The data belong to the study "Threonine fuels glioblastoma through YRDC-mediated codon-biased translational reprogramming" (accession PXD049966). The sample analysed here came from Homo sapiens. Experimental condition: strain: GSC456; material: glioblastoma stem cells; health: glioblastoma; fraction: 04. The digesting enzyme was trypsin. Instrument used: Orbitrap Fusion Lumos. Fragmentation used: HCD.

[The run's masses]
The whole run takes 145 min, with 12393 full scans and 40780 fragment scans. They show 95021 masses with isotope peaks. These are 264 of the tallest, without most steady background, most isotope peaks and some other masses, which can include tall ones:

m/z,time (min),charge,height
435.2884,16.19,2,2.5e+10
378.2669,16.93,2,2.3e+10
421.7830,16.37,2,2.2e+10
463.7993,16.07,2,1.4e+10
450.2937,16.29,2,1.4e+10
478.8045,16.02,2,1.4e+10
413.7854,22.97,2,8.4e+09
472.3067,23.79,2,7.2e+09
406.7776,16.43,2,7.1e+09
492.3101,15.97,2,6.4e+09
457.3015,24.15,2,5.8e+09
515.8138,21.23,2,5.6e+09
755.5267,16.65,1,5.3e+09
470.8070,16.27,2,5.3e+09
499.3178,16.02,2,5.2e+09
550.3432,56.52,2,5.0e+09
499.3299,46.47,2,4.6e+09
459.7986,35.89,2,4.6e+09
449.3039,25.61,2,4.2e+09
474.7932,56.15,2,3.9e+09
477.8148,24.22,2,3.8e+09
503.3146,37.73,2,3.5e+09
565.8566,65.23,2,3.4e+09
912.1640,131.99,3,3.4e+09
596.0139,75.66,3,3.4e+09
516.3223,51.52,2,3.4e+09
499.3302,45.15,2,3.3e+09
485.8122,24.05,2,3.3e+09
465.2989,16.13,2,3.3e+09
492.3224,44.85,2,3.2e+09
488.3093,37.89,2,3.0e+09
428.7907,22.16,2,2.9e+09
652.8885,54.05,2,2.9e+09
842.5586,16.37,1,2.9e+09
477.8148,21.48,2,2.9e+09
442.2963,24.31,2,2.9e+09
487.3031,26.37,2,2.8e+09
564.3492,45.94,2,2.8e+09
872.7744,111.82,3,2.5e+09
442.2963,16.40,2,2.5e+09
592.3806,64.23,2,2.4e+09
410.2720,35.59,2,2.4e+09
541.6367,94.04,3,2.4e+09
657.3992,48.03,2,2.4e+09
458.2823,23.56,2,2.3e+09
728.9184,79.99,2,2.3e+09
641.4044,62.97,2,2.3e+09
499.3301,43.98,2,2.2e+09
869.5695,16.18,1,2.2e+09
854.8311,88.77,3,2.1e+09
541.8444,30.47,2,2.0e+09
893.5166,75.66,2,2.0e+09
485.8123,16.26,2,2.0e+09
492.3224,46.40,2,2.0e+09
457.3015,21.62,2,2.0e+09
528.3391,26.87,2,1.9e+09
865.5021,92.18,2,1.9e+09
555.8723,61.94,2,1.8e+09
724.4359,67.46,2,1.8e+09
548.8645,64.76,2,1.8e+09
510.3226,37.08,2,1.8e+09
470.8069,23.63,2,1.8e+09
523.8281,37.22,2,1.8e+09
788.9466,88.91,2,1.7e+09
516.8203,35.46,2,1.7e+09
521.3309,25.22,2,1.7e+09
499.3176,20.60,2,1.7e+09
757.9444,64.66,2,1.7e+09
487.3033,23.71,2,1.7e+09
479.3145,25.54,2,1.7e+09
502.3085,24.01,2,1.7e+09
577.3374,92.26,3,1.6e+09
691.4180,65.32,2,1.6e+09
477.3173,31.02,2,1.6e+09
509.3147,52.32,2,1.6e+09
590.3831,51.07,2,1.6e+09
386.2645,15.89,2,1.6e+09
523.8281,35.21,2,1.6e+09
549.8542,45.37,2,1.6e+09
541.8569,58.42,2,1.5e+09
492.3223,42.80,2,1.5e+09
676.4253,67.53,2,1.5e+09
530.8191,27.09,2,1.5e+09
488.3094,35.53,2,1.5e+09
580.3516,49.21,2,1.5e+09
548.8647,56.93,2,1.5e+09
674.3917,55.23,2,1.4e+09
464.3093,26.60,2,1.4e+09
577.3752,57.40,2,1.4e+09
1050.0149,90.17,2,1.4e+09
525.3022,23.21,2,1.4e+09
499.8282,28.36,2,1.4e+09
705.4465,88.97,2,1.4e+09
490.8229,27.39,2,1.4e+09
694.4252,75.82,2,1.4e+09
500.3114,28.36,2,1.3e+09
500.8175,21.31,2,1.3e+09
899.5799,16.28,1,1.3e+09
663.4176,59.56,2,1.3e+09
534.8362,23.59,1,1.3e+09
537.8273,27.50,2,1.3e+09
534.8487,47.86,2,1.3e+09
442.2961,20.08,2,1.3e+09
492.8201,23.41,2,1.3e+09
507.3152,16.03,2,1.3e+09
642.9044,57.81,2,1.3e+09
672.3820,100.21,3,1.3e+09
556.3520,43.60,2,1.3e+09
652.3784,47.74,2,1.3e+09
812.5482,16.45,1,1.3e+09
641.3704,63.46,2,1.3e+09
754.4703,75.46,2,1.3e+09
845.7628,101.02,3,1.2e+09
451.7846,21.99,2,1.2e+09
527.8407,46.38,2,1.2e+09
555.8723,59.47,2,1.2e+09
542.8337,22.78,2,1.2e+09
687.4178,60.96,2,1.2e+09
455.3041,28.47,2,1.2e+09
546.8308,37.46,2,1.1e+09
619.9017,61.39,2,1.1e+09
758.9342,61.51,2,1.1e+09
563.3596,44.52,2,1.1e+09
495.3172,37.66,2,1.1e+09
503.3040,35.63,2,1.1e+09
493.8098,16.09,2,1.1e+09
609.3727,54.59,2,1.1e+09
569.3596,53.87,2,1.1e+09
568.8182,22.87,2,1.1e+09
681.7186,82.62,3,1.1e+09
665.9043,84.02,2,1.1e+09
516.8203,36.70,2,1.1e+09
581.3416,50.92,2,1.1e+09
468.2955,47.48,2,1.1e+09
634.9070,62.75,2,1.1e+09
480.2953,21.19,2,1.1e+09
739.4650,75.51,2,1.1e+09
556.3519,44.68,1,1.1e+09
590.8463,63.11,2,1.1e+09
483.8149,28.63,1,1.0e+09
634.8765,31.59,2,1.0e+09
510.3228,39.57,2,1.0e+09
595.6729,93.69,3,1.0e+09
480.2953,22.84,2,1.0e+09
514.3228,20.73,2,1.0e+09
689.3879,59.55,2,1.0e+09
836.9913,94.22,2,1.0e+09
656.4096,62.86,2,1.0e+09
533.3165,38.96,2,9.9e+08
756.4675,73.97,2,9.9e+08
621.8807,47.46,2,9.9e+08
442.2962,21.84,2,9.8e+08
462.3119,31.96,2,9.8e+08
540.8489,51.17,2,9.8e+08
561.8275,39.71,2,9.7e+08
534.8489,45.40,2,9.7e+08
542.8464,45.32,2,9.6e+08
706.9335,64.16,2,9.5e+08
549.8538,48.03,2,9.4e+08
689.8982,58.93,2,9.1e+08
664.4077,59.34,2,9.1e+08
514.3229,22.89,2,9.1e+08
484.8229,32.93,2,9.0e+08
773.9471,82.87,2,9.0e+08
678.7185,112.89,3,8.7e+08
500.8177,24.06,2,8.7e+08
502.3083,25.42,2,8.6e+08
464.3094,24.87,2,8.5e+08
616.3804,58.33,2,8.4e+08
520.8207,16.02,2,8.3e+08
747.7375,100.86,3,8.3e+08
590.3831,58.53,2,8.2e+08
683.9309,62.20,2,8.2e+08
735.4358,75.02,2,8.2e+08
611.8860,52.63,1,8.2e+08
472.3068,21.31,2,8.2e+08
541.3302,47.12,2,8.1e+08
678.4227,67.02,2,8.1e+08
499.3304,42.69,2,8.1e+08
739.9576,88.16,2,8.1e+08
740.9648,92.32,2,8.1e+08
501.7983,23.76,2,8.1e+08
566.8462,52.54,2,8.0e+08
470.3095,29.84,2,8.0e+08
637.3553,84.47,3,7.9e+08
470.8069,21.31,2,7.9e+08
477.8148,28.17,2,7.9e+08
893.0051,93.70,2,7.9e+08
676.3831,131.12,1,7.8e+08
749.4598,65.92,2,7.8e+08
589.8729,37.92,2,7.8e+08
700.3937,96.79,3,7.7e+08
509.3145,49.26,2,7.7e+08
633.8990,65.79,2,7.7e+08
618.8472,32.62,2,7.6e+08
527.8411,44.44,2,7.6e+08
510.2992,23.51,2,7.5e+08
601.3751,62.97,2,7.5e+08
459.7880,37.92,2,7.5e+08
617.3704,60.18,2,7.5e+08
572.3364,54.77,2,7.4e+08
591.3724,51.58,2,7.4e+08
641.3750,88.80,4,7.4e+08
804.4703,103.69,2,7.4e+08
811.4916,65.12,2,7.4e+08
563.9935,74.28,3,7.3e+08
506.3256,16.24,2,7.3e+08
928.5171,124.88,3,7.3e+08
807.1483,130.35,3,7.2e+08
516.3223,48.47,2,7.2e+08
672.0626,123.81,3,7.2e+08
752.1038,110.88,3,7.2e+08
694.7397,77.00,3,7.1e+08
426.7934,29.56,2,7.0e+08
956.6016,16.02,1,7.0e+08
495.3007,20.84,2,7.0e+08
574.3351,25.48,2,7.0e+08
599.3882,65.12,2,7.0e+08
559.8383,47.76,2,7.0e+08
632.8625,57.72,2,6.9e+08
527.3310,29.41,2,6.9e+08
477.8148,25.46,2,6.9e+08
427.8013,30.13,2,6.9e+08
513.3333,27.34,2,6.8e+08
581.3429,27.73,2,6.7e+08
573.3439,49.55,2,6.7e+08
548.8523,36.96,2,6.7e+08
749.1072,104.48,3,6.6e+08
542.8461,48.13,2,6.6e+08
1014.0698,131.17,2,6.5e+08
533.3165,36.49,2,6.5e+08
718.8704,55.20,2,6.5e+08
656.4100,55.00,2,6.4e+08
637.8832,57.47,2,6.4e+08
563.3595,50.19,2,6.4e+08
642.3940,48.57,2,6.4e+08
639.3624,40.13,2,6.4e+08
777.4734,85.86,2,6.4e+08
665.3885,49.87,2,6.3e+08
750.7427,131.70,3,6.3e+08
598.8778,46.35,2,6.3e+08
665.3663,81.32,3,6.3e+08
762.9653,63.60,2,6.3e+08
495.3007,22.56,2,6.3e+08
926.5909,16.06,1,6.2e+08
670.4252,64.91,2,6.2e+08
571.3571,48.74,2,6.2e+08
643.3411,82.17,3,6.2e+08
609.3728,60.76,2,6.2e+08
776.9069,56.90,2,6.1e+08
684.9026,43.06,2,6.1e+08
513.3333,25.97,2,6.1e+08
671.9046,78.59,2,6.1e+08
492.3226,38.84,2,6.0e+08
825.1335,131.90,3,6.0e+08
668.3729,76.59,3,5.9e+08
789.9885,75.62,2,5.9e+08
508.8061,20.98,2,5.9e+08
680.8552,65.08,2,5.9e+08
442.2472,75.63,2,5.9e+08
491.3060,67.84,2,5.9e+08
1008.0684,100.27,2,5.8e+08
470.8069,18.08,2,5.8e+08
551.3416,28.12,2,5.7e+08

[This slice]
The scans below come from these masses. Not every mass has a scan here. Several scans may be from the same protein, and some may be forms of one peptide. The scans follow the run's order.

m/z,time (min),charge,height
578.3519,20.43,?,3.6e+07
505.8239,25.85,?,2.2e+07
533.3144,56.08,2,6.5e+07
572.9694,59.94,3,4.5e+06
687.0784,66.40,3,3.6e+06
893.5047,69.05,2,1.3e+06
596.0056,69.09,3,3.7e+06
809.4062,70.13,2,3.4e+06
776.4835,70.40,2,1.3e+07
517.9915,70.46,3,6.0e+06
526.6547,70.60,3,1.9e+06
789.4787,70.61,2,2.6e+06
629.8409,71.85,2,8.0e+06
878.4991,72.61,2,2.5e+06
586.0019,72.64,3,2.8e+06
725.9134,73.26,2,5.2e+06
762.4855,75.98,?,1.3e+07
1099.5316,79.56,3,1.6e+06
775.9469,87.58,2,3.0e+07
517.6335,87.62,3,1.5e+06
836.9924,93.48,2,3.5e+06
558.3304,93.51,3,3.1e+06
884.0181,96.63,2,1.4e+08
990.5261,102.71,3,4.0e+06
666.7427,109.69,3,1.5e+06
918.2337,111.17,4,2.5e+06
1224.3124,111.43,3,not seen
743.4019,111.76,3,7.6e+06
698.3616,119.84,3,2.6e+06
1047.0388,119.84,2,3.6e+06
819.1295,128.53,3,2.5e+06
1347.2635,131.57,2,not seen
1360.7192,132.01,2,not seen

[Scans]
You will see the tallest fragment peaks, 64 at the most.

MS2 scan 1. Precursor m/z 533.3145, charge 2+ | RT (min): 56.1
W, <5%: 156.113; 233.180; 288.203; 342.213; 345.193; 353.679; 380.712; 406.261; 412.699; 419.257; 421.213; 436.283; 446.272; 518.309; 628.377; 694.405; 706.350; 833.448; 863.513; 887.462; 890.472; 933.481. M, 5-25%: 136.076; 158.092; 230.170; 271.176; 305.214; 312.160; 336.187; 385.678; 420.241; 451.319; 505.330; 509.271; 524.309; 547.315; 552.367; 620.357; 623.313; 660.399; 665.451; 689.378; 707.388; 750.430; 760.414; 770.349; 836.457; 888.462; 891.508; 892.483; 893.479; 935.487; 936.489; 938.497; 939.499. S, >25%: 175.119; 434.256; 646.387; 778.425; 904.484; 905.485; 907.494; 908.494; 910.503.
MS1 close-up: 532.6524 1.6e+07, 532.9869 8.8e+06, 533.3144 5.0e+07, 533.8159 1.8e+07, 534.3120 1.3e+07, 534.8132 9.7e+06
Call: [+304.2071]-DISSALR (prob. 90%)
Fragment ions:
y_6 646.387
y_1 175.119
b_5 778.425
b_1 420.241
a_2 505.330
b_4 707.388
b_6 891.508
parent-H2O++ 524.309
y_2-NH3 271.176
b_5-H2O 760.414
b_4-H2O 689.378
b_3 620.357
a_5 750.430
y_1-NH3 158.092
whole tag 305.214
y_3-NH3 342.213
a_6 863.513
y_6-H2O 628.377
y_2 288.203
y_4 446.272

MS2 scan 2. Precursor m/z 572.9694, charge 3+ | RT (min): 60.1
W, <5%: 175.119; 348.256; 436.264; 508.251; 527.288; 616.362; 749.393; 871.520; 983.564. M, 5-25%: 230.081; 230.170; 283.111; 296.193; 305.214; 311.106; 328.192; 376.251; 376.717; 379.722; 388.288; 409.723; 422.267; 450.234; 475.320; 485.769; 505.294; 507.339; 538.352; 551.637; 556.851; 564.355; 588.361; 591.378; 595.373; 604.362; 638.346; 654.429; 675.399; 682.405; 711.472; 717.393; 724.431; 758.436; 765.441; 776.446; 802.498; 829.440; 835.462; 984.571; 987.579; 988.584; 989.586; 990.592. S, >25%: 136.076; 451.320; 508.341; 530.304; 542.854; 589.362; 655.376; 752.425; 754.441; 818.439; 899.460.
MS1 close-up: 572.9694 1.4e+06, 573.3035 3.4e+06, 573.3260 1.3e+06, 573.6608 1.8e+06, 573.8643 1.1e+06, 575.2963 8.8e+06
Call: [+304.2071]-AVNYM[+15.9949]YM[+15.9949]GK[+304.2071] (prob. 99%)
Fragment ions:
b_3 589.362
y_2 508.341
Y immonium 136.076
b_4 752.425
b_5 899.460
y_3 655.376
y_4-CH4SO 754.441
y_1 451.320
y_4 818.439
y_3-CH4SO 591.378
b_2 475.320
b_1 376.251
parent-CH4SO+++ 551.637
y_3-NH3 638.346
y_3-CH4SO++ 296.193
y_4++ 409.723
a_4 724.431
b_5-CH4SO 835.462
internal YM[+15.9949] 311.106
y_3++ 328.192
whole tag 305.214
internal YM[+15.9949]-CO 283.111
a_1 348.256

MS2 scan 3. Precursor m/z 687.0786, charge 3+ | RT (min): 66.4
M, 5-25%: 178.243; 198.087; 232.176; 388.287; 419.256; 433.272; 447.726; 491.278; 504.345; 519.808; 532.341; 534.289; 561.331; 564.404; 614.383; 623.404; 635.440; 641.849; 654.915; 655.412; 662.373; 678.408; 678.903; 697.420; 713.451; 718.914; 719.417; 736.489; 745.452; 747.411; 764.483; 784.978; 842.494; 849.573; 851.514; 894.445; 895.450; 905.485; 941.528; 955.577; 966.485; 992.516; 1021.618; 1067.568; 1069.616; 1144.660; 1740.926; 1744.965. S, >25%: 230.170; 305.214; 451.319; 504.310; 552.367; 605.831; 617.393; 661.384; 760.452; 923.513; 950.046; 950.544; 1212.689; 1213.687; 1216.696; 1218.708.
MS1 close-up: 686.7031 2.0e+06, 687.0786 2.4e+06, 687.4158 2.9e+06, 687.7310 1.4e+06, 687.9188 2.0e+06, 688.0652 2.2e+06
Call: [+304.2071]-ADK[+304.2071]DGDLIATK[+304.2071] (prob. 99%)
Fragment ions:
y_1 451.319
b_6++ 605.831
y_2 552.367
whole tag 305.214
y_10++ 842.494
y_3 623.404
b_7++ 662.373
b_8++ iso1 719.417
b_4++ 519.808
y_9++ 784.978
y_5 849.573
y_7 1021.618
b_8++ 718.914
b_2 491.278
y_4 736.489

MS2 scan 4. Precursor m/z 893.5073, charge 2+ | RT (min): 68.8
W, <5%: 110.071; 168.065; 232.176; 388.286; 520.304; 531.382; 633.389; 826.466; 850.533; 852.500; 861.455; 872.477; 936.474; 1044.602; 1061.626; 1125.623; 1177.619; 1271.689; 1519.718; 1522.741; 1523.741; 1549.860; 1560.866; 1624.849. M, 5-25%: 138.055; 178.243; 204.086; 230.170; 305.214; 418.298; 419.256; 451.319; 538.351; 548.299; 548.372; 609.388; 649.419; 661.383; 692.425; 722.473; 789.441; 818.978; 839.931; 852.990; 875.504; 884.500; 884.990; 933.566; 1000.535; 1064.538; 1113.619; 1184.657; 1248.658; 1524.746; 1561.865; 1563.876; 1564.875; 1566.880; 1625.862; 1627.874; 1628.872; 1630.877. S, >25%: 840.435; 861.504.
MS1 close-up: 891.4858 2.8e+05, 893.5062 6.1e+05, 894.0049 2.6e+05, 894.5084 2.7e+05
Call: [+304.2071]-NELQM[+15.9949]QLASK[+304.2071] (prob. 99%)
Fragment ions:
parent-CH4SO++ 861.504
y_1 451.319
b_2 548.299
b_4 789.441
y_2 538.351
b_3 661.383
y_3 609.388
y_4 722.473
b_8-CH4SO 1184.657
y_6-CH4SO 933.566
whole tag 305.214
b_7-CH4SO 1113.619
parent-H2O++ 884.500
b_1 419.256
b_6-CH4SO 1000.535
b_6 1064.538
parent-NH3++ 884.990
b_8 1248.658
a_3 633.389
b_5 936.474
b_7 1177.619
y_7-CH4SO 1061.626
y_5 850.533
b_5-CH4SO 872.477
b_9-CH4SO 1271.689
a_2 520.304
y_7 1125.623

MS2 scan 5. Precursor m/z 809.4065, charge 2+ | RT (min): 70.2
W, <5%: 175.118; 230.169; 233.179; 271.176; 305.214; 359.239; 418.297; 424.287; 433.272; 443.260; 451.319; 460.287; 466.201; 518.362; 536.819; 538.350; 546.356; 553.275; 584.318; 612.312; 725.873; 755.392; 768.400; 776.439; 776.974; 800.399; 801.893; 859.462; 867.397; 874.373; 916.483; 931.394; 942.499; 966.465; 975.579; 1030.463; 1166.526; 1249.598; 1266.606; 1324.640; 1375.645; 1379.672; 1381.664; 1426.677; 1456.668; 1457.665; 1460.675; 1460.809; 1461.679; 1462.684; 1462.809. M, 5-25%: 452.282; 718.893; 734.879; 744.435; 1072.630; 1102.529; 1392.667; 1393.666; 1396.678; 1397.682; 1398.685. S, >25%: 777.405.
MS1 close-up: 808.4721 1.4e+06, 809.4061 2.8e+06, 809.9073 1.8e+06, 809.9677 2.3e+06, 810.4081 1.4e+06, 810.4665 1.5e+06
Call: [+304.2071]-FC[+57.0215]M[+15.9949]DGVQTALR (prob. 99%)
Fragment ions:
parent-CH4SO++ 777.405
y_7 744.435
y_10-CH4SO 1102.529
b_1 452.282
y_1 175.118
whole tag 305.214
a_1 424.287
y_8 859.462
b_5-CH4SO 867.397
b_4 874.373
b_6-CH4SO 966.465
y_9-CH4SO 942.499
b_2 612.312
b_6 1030.463
y_3 359.239
parent-H2O++ 800.399
b_9-CH4SO 1266.606
y_2-NH3 271.176
y_4 460.287
b_5 931.394
y_4-NH3 443.260
y_10 1166.526
a_2 584.318

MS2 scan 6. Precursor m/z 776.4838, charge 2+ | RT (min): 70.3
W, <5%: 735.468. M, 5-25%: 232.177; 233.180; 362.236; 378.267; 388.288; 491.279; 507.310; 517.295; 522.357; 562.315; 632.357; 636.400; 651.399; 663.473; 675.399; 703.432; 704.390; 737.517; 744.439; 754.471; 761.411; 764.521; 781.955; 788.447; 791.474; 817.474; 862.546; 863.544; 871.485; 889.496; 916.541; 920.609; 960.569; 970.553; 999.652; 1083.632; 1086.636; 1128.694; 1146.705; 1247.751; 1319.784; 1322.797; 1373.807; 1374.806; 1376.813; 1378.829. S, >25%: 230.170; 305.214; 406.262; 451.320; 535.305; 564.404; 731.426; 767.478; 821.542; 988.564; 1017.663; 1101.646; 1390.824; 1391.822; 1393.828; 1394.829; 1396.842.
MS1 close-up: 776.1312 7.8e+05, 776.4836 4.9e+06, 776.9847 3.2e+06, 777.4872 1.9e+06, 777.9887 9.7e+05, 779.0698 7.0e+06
Call: [+304.2071]-TEPVGTVLK[+304.2071] (prob. 99%)
Fragment ions:
y_7 1017.663
b_2 535.305
y_1 451.320
y_5 821.542
y_2 564.404
b_1 406.262
b_4 731.426
b_8 1101.646
b_7 988.564
parent-H2O++ 767.478
whole tag 305.214
b_6 889.496
y_3 663.473
y_8 1146.705
a_2 507.310
a_4 703.432
b_5 788.447
y_4 764.521
y_8-H2O 1128.694
b_7-H2O 970.553
b_6-H2O 871.485
b_3 632.357
b_2-H2O 517.295
y_6 920.609
a_7 960.569
y_7-H2O 999.652
b_8-H2O 1083.632
a_1 378.267

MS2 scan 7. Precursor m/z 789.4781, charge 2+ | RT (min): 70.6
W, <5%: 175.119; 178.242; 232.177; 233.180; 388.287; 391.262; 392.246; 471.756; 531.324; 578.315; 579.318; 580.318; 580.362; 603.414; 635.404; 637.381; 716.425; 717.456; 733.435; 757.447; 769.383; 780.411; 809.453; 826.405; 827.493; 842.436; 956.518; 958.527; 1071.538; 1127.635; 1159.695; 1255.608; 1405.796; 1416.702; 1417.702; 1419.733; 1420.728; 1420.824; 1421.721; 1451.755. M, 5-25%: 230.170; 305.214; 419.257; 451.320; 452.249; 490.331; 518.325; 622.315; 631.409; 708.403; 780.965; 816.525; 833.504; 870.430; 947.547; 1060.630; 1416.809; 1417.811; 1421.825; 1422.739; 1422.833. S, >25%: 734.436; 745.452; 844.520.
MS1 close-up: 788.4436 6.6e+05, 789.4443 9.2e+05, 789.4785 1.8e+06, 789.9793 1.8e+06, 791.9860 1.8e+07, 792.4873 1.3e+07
Call: [+304.2071]-NVINVPGEK[+304.2071] (prob. 99%)
Fragment ions:
y_4 734.436
b_5 844.520
b_4 745.452
b_2 518.325
b_1 419.257
b_3 631.409
y_1 451.320
y_6 947.547
whole tag 305.214
parent-NH3++ 780.965
y_5 833.504
a_2 490.331
a_5 816.525
y_7 1060.630
b_8 1127.635
y_3 637.381
a_3 603.414
y_8 1159.695
a_4 717.456
a_1 391.262
y_2 580.362
b_5-NH3 827.493
y_4-H2O 716.425

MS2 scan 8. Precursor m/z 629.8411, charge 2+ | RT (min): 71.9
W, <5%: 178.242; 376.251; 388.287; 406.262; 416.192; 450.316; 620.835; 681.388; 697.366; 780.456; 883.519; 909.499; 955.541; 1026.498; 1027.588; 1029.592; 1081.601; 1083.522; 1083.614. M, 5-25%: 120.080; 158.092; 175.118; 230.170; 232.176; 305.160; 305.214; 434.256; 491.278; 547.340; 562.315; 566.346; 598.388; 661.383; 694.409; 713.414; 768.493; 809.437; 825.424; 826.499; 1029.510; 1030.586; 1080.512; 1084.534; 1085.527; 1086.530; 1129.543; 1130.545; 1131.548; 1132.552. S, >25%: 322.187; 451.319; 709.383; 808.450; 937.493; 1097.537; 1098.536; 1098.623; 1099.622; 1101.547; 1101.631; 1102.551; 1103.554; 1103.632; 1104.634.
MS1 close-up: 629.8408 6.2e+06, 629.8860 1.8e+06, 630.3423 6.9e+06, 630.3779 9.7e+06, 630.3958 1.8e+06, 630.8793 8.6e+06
Call: [+304.2071]-EQFVEFR (prob. 99%)
Fragment ions:
y_2 322.187
b_5 937.493
b_3 709.383
b_4 808.450
b_1 434.256
y_1 175.118
y_6 825.424
b_2 562.315
y_2-NH3 305.160
whole tag 305.214
F immonium 120.080
y_1-NH3 158.092
y_5 697.366
a_3 681.388
a_1 406.262
a_4 780.456
parent-H2O++ 620.835
a_5 909.499

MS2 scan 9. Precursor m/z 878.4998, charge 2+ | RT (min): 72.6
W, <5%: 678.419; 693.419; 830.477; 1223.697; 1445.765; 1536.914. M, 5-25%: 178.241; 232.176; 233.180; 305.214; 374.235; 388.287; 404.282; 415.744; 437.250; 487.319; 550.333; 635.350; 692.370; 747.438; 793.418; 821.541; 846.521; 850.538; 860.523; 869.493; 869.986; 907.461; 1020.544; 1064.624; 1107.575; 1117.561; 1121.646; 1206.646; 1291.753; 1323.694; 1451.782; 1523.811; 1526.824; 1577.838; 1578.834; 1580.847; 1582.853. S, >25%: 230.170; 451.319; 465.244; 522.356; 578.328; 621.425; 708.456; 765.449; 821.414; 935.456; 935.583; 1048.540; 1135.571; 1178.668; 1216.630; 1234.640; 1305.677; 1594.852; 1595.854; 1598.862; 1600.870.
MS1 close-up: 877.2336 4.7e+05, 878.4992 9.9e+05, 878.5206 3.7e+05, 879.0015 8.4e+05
Call: [+304.2071]-C[+57.0215]IGGENLSVAK[+304.2071] (prob. 99%)
Fragment ions:
y_1 451.319
y_2 522.356
b_1 465.244
b_7 1048.540
b_6 935.456
b_8 1135.571
y_4 708.456
b_10 1305.677
y_9 1178.668
b_2 578.328
b_9 1234.640
b_5 821.414
b_9-H2O 1216.630
y_6 935.583
y_3 621.425
whole tag 305.214
parent-NH3++ 869.986
y_10 1291.753
b_8-H2O 1117.561
b_3 635.350
a_7 1020.544
a_2 550.333
y_5 821.541
b_4 692.370
parent-H2O++ 869.493
y_8 1121.646
a_9 1206.646
a_5 793.418
a_1 437.250
y_7 1064.624
a_8 1107.575
a_6 907.461

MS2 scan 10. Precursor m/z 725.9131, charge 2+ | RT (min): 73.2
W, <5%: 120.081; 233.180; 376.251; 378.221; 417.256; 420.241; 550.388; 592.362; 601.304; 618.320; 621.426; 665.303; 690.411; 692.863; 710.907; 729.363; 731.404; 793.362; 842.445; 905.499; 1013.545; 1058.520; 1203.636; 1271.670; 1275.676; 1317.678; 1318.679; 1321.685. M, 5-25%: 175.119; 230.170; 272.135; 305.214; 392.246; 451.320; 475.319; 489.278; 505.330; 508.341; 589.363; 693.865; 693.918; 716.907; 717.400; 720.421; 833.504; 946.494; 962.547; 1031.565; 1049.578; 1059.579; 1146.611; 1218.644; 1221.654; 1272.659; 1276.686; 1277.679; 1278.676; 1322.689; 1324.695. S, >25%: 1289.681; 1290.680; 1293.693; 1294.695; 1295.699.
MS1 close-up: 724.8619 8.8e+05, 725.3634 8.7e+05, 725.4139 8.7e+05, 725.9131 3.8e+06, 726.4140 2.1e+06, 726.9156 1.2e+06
Call: [+304.2071]-SISQLESLNR (prob. 99%)
Fragment ions:
y_4 489.278
b_6 962.547
parent-H2O++ 716.907
b_4 720.421
y_8 946.494
parent-NH3++ 717.400
b_1 392.246
y_1 175.119
y_9 1059.579
b_5 833.504
b_2 505.330
whole tag 305.214
y_2-NH3 272.135
b_7-H2O 1031.565
b_7 1049.578
y_6 731.404
b_3 592.362
y_5 618.320

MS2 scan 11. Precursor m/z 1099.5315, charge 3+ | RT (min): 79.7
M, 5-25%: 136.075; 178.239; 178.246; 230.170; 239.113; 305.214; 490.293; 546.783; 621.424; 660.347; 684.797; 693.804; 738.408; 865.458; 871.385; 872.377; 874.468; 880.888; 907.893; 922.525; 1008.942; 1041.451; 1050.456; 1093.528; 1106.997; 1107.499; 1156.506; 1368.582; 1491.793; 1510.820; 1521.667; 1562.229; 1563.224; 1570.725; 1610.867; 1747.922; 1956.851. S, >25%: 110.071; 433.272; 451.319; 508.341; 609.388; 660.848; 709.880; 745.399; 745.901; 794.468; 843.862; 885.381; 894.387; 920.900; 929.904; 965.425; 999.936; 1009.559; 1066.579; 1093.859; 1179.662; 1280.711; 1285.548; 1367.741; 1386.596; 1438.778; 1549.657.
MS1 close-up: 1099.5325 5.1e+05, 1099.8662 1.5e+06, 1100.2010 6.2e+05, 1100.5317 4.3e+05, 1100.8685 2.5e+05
Call: unknown

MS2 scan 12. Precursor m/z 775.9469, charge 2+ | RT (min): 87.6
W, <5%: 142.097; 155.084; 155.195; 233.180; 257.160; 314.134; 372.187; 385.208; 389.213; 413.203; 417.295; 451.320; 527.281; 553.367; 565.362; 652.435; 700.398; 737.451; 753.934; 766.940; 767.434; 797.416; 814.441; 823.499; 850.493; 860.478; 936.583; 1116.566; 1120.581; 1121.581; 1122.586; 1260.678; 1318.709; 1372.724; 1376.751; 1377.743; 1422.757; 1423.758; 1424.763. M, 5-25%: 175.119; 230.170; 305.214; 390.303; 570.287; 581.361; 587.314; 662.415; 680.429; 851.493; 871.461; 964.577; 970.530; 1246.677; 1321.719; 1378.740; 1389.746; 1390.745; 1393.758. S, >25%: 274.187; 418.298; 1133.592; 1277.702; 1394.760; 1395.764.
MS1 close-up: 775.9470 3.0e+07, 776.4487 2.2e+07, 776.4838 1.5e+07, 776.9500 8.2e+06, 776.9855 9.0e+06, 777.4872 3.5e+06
Call: [+304.2071]-IYVGNLPTDVR (prob. 99%)
Fragment ions:
y_2 274.187
b_1 418.298
y_10 1133.592
b_9 1277.702
b_6 964.577
b_5 851.493
b_2 581.361
y_8 871.461
b_3 680.429
a_1 390.303
y_1 175.119
b_3-H2O 662.415
y_9 970.530
whole tag 305.214
y_5 587.314
y_5-NH3 570.287
internal PTD 314.134
a_6 936.583
parent-NH3++ 767.434
b_4 737.451
y_2-NH3 257.160
y_6 700.398
parent-H2O++ 766.940
a_3 652.435
b_9-NH3 1260.678
y_7-NH3 797.416
y_10-NH3 1116.566
internal PTDV 413.203
y_7 814.441
a_5 823.499
a_2 553.367
y_3 389.213
y_3-NH3 372.187

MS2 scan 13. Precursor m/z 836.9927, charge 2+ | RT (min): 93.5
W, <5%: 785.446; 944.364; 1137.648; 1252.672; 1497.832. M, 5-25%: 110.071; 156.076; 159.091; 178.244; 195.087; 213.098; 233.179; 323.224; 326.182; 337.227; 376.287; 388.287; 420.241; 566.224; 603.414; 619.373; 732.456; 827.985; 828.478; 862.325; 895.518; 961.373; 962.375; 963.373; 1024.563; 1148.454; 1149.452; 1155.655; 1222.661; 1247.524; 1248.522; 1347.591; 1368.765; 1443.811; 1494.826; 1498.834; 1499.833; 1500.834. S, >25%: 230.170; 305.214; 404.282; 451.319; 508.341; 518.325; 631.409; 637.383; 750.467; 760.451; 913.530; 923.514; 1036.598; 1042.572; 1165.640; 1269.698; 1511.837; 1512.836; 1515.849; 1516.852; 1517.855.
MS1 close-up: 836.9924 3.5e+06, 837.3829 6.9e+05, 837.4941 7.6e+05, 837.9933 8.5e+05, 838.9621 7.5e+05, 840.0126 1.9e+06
Call: [+304.2071]-VNLEYLEGK[+304.2071] (prob. 99%)
Fragment ions:
b_4 760.451
b_1 404.282
y_2 508.341
b_5 923.514
y_5 913.530
b_7 1165.640
y_8 1269.698
b_6 1036.598
y_3 637.383
b_2 518.325
y_4 750.467
y_6 1042.572
b_3 631.409
y_1 451.319
whole tag 305.214
a_1 376.287
parent-NH3++ 828.478
y_7 1155.655
parent-H2O++ 827.985
a_3 603.414
b_8 1222.661
y_4-H2O 732.456
y_5-H2O 895.518
y_3-H2O 619.373
y_6-H2O 1024.563
y_7-H2O 1137.648
y_8-NH3 1252.672

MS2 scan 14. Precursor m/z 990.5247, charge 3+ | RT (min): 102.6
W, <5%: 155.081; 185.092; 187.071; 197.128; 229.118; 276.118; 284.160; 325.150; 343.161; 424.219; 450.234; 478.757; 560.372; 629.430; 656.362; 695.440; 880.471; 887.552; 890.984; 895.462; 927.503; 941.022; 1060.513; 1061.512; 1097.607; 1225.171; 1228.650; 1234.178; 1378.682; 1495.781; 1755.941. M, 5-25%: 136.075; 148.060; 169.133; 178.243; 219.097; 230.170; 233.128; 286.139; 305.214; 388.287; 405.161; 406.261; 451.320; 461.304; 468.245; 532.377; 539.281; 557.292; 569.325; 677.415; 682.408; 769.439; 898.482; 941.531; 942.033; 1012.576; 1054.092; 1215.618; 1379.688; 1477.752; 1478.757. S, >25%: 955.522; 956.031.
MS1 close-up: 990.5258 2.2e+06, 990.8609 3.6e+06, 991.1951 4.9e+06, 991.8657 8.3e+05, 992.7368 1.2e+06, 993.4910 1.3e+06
Call: [+304.2071]-TYLSEGPYYVK[+304.2071]PVSTTAVEGAE (prob. 99%)
Fragment ions:
b_3 682.408
b_5 898.482
whole tag 305.214
b_8 1215.618
y_1 148.060
b_2 569.325
b_4 769.439
b_10 iso1 1478.757
b_1 406.261
Y immonium 136.075
b_9 iso1 1379.688
y_4 405.161
b_10 1477.752
y_2 219.097
internal VEG 286.139
internal PVSTTA 557.292
internal PVS 284.160
b_9 1378.682
internal YVK[+304.2071] 695.440
b_5-H2O 880.471
y_11 iso1 1061.512
y_11 1060.513
internal VK[+304.2071]P 629.430
y_3 276.118

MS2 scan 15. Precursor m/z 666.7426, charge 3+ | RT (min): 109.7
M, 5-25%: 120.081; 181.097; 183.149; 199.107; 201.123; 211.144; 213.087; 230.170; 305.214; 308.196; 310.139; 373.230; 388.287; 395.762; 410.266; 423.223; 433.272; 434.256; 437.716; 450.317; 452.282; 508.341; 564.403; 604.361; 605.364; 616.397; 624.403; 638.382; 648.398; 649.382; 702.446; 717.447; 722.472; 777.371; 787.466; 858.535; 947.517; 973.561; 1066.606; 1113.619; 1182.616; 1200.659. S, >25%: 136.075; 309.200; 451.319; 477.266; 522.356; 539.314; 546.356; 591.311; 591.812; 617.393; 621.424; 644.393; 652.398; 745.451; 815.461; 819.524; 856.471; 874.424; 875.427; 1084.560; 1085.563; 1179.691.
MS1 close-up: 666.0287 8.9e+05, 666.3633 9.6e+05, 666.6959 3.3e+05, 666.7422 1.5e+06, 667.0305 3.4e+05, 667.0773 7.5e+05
Call: [+304.2071]-EPIPDPLLPTVAK[+304.2071] (prob. 99%)
Fragment ions:
b_3 644.393
y_1 451.319
y_5 819.524
b_5 856.471
y_2 522.356
y_3 621.424
b_8 1179.691
b_7 1066.606
b_1 434.256
y_5++ 410.266
whole tag 305.214
internal PDP 310.139
y_4 722.472
y_10+++ 452.282
internal PIP 308.196
internal PIPD 423.223
a_3 616.397

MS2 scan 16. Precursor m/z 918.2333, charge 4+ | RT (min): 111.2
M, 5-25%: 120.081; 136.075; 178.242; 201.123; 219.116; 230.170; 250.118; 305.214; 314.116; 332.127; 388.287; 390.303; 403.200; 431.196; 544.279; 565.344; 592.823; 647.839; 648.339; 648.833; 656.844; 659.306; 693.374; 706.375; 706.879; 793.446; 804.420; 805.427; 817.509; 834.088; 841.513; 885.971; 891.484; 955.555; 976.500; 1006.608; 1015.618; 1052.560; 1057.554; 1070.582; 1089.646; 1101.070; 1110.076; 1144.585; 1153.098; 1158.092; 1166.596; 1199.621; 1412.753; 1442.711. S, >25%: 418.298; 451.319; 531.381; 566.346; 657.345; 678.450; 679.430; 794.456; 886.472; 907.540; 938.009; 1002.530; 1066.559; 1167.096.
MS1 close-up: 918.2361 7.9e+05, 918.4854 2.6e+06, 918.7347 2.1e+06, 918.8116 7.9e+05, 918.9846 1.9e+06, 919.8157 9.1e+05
Call: [+304.2071]-ILFYNDEQDK[+304.2071]EQSNPSM[+15.9949]VLDIDK[+304.2071] (prob. 99%)
Fragment ions:
y_2 566.346
b_14++ 1167.096
y_4 794.456
y_1 451.319
b_12++ 1066.559
b_11++ 1002.530
y_5 907.540
y_3 679.430
b_10++ 938.009
b_1 418.298
b_2 531.381
b_3 678.450
b_4 841.513
b_13++ 1110.076
b_6 1070.582
b_14-H2O++ 1158.092
whole tag 305.214
internal PSM[+15.9949] 332.127
b_13-H2O++ 1101.070
internal PSM[+15.9949]VLD 659.306
Y immonium 136.075
internal PSM[+15.9949]V 431.196
y_6 1006.608
b_7 1199.621
b_5 955.555
b_9 1442.711
internal PSM[+15.9949]-H2O 314.116
b_12-H2O++ 1057.554
a_1 390.303
F immonium 120.081
y_7-CH4SO 1089.646
internal PSM[+15.9949]VL 544.279

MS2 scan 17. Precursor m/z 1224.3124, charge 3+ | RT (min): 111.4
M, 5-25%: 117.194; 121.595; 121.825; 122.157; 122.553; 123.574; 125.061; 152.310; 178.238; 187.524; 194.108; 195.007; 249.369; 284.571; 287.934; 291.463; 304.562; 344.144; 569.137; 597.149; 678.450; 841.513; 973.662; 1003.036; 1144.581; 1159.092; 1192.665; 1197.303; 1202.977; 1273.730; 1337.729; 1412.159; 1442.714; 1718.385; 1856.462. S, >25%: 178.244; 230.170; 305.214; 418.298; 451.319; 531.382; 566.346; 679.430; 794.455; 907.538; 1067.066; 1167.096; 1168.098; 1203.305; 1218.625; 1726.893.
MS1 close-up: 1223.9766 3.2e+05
Call: [+304.2071]-ILFYNDEQDK[+304.2071]EQSNPSM[+15.9949]VLDIDK[+304.2071] isolated at M+1 (prob. 95%)
Fragment ions:
y_1 451.319
b_1 418.298
whole tag 305.214
y_2 566.346
b_2 531.382
y_5 907.538
b_14++ 1167.096
y_3 679.430
y_4 794.455
y_9-CH4SO 1273.730
b_9 1442.714
b_3 678.450
y_9 1337.729
b_4 841.513
internal DID 344.144

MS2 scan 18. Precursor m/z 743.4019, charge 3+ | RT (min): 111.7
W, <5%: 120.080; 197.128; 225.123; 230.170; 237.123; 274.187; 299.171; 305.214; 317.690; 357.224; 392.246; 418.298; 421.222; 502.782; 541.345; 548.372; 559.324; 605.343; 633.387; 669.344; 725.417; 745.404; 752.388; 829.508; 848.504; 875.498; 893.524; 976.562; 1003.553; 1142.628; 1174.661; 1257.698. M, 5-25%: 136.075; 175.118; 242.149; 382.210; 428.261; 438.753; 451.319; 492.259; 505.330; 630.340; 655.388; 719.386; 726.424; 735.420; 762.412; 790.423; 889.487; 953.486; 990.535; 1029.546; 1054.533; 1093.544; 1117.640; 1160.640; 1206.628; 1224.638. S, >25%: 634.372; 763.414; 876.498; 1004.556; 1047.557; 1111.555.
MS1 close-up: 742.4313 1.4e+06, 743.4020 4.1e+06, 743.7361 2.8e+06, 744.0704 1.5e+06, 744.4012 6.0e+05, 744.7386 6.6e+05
Call: [+304.2071]-SLEELQIGTYANIAM[+15.9949]VR (prob. 99%)
Fragment ions:
b_4 763.414
b_6 1004.556
y_10-CH4SO 1047.557
b_5 876.498
y_10 1111.555
b_3 634.372
y_7 790.423
y_7-CH4SO 726.424
y_6 719.386
b_2 505.330
y_4 492.259
y_8 953.486
y_11-CH4SO 1160.640
y_8-CH4SO 889.487
y_9 1054.533
y_6-CH4SO 655.388
y_9-CH4SO 990.535
y_11 1224.638
internal LQ 242.149
Y immonium 136.075
y_10-H2O 1093.544
y_4-CH4SO 428.261
b_7 1117.640
y_11-H2O 1206.628
y_1 175.118
a_4 735.420
b_1 392.246
y_5 605.343
a_6 976.562
y_3 421.222
a_5 848.504
b_9-H2O 1257.698
y_2 274.187
whole tag 305.214
b_8 1174.661
y_5-CH4SO 541.345
b_4-H2O 745.404
internal QIG 299.171
y_3-CH4SO 357.224

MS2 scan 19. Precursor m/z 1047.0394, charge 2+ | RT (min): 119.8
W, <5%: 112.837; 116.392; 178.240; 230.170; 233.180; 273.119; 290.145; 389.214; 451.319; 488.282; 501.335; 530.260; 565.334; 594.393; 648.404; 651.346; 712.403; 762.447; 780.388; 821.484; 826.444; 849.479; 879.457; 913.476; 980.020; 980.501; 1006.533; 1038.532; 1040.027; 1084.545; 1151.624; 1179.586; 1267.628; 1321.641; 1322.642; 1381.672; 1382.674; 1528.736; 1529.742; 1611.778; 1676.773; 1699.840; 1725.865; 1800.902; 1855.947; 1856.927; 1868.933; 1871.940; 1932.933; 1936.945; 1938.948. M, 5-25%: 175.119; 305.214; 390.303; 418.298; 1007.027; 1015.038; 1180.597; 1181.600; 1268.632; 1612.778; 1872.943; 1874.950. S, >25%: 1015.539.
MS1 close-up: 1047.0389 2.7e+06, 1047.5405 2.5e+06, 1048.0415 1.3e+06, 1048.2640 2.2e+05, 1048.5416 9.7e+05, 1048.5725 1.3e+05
Call: [+304.2071]-LM[+15.9949]FNSPGFVEYVVDR (prob. 99%)
Fragment ions:
b_1 418.298
y_1 175.119
a_1 390.303
y_10 1180.597
parent-CH4SO++ 1015.038
whole tag 305.214
y_5 651.346
y_12 iso1 1382.674
b_5-CH4SO 849.479
b_2-CH4SO 501.335
b_4-CH4SO 762.447
b_5 913.476
y_11 1267.628
y_14-CH4SO 1611.778
y_12 1381.672
b_2 565.334
y_3 389.214
b_3-CH4SO 648.404
y_13 1528.736
parent-NH3++ 1038.532
b_4 826.444
y_2 290.145
b_3 712.403
y_6 780.388
y_7 879.457
y_4 488.282
y_2-NH3 273.119
internal PGFVE 530.260

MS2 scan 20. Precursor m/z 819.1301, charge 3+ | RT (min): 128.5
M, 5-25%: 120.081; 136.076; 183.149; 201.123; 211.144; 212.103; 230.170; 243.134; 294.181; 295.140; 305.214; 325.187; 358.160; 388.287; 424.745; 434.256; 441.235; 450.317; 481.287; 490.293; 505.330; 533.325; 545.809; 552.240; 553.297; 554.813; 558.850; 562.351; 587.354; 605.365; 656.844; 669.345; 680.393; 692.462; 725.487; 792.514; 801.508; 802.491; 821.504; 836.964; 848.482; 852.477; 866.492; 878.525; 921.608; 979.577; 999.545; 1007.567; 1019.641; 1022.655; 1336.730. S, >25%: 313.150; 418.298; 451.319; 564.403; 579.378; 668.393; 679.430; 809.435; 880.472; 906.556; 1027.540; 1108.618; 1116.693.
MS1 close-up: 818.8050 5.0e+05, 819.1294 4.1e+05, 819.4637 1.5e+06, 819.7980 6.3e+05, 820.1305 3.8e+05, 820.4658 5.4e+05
Call: [+304.2071]-EVFEAFPNTPINIDIK[+304.2071] (prob. 99%)
Fragment ions:
b_6 1027.540
b_5 880.472
y_1 451.319
y_3 679.430
b_4 809.435
y_2 564.403
y_7 1116.693
y_5 906.556
internal PNT 313.150
b_2 533.325
internal PN 212.103
F immonium 120.081
b_3 680.393
a_6 999.545
y_4 792.514
internal PIN 325.187
b_1 434.256
a_2 505.330
whole tag 305.214
internal PI-CO 183.149
y_7++ 558.850
internal PI 211.144
internal PINID 553.297
y_6 1019.641
internal PNT-H2O 295.140
a_5 852.477
Probable second peptide in the scan: [+304.2071]-SIYPTLEIDIEGELQK[+304.2071] (3+), giving y_2 579.378, b_3 668.393, y_3 692.462, y_4 821.504, b_5 866.492, y_5 878.525, b_6 979.577, y_6 1007.567, b_7 1108.618, b_9 1336.730

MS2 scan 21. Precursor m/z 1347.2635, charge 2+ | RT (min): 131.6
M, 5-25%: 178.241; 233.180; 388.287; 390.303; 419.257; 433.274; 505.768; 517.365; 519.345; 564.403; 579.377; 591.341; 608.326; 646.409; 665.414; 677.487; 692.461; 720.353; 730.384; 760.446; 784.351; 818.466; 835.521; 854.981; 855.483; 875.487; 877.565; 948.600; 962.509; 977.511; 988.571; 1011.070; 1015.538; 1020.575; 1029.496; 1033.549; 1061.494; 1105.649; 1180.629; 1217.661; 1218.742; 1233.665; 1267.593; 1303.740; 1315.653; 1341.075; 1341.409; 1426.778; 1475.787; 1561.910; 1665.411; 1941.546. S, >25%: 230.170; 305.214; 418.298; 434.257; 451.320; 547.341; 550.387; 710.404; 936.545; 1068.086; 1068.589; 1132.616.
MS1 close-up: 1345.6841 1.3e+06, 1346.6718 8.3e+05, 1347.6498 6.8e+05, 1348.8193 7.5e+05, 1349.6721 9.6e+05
Call: [+304.2071]-IVENSDAVTEILNNAELLK[+304.2071] (prob. 98%)
Fragment ions:
y_1 451.320
b_1 418.298
whole tag 305.214
b_8 1132.616
b_6 962.509
y_2 564.403
b_7 1033.549
a_1 390.303
y_3 677.487
y_7 1105.649
b_3 646.409
y_11 1561.910
y_8 1218.742
b_11 1475.787
y_5 877.565
b_7-H2O 1015.538
b_2 517.365
b_9 1233.665
b_4 760.446

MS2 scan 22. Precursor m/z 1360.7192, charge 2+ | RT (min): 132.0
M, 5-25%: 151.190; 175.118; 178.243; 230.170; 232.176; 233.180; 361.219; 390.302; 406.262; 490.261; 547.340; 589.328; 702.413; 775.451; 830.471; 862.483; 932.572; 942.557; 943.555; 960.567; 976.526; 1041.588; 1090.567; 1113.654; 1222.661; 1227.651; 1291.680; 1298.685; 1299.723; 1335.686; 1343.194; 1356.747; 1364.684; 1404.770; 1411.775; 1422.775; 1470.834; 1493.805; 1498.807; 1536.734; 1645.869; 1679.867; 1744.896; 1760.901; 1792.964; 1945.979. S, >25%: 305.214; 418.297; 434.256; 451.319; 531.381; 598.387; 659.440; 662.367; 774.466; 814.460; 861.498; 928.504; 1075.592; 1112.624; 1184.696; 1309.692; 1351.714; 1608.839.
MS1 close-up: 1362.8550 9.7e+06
Call: [+304.2071]-ELDLSNNC[+57.0215]LGDAGILQLVESVR isolated at M+1 (prob. 99%)
Fragment ions:
b_3 662.367
y_11 1184.696
b_1 434.256
whole tag 305.214
b_4 775.451
y_1 175.118
y_3 361.219
y_6 702.413
y_8 943.555
y_13 1356.747
b_2 547.340
y_4 490.261
y_7 830.471
b_5 862.483
b_7 1090.567
b_6 976.526
y_12 1299.723
y_10 1113.654
y_5 589.328
a_1 406.262

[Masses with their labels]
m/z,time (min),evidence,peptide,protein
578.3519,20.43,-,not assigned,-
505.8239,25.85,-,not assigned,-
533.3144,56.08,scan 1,[+304.2071]-DISSALR,RNH1
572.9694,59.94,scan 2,[+304.2071]-AVNYM[+15.9949]YM[+15.9949]GK[+304.2071],PTGR3
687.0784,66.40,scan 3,[+304.2071]-ADK[+304.2071]DGDLIATK[+304.2071],CALU
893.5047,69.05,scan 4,[+304.2071]-NELQM[+15.9949]QLASK[+304.2071],ROCK1
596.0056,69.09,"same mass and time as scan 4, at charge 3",[+304.2071]-NELQM[+15.9949]QLASK[+304.2071],ROCK1
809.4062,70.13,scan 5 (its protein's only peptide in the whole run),[+304.2071]-FC[+57.0215]M[+15.9949]DGVQTALR,COG4 (rests on one peptide)
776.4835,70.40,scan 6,[+304.2071]-TEPVGTVLK[+304.2071],PTGR3
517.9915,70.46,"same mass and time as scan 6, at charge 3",[+304.2071]-TEPVGTVLK[+304.2071],PTGR3
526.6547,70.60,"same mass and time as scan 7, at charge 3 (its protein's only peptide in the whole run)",[+304.2071]-NVINVPGEK[+304.2071],PPP1R13B (rests on one peptide)
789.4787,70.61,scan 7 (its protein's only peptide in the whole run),[+304.2071]-NVINVPGEK[+304.2071],PPP1R13B (rests on one peptide)
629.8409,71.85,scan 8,[+304.2071]-EQFVEFR,CALU
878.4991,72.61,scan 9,[+304.2071]-C[+57.0215]IGGENLSVAK[+304.2071],PSMD5
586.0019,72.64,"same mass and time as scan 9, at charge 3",[+304.2071]-C[+57.0215]IGGENLSVAK[+304.2071],PSMD5
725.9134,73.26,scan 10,[+304.2071]-SISQLESLNR,ROCK1
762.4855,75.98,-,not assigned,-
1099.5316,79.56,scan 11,not assigned,-
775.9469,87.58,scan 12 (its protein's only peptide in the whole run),[+304.2071]-IYVGNLPTDVR,SRSF9 (rests on one peptide)
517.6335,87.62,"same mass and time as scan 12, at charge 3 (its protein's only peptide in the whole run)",[+304.2071]-IYVGNLPTDVR,SRSF9 (rests on one peptide)
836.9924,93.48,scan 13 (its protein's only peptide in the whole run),[+304.2071]-VNLEYLEGK[+304.2071],ARMH3 (rests on one peptide)
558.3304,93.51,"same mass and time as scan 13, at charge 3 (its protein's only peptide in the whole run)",[+304.2071]-VNLEYLEGK[+304.2071],ARMH3 (rests on one peptide)
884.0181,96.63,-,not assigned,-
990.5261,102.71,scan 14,[+304.2071]-TYLSEGPYYVK[+304.2071]PVSTTAVEGAE,PSMD5
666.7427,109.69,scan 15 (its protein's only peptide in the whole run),[+304.2071]-EPIPDPLLPTVAK[+304.2071],RIC1 (rests on one peptide)
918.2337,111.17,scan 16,[+304.2071]-ILFYNDEQDK[+304.2071]EQSNPSM[+15.9949]VLDIDK[+304.2071],ROCK1
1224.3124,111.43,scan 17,[+304.2071]-ILFYNDEQDK[+304.2071]EQSNPSM[+15.9949]VLDIDK[+304.2071] isolated at M+1,ROCK1
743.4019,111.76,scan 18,[+304.2071]-SLEELQIGTYANIAM[+15.9949]VR,PRKAG1
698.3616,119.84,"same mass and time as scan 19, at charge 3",[+304.2071]-LM[+15.9949]FNSPGFVEYVVDR,PSMD5
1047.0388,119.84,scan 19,[+304.2071]-LM[+15.9949]FNSPGFVEYVVDR,PSMD5
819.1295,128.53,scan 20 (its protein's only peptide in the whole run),[+304.2071]-EVFEAFPNTPINIDIK[+304.2071],GDPD1 (rests on one peptide)
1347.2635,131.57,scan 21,[+304.2071]-IVENSDAVTEILNNAELLK[+304.2071],PSMD5
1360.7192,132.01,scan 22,[+304.2071]-ELDLSNNC[+57.0215]LGDAGILQLVESVR isolated at M+1,RNH1

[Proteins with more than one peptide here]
- Scans 1 and 22: 2 peptides of Ribonuclease inhibitor (RNH1, P13489). These scans cover residues 47-53 and 402-423 of its 461 residues.
- Scans 2 and 6: 2 peptides of Prostaglandin reductase 3 (PTGR3, Q8N4Q0). These scans cover residues 226-234 and 352-360 of its 377 residues.
- Scans 3 and 8: 2 peptides of Calumenin (CALU, O43852). These scans cover residues 163-173 and 235-241 of its 315 residues.
- Scans 4, 10, 16 and 17: 3 peptides of Rho-associated protein kinase 1 (ROCK1, Q13464). These scans cover residues 574-583, 1074-1083 and 1150-1172 of its 1354 residues.
- Scans 9, 14, 19 and 21: 4 peptides of 26S proteasome non-ATPase regulatory subunit 5 (PSMD5, Q16401). These scans cover residues 110-128, 133-143, 430-444 and 483-504 of its 504 residues.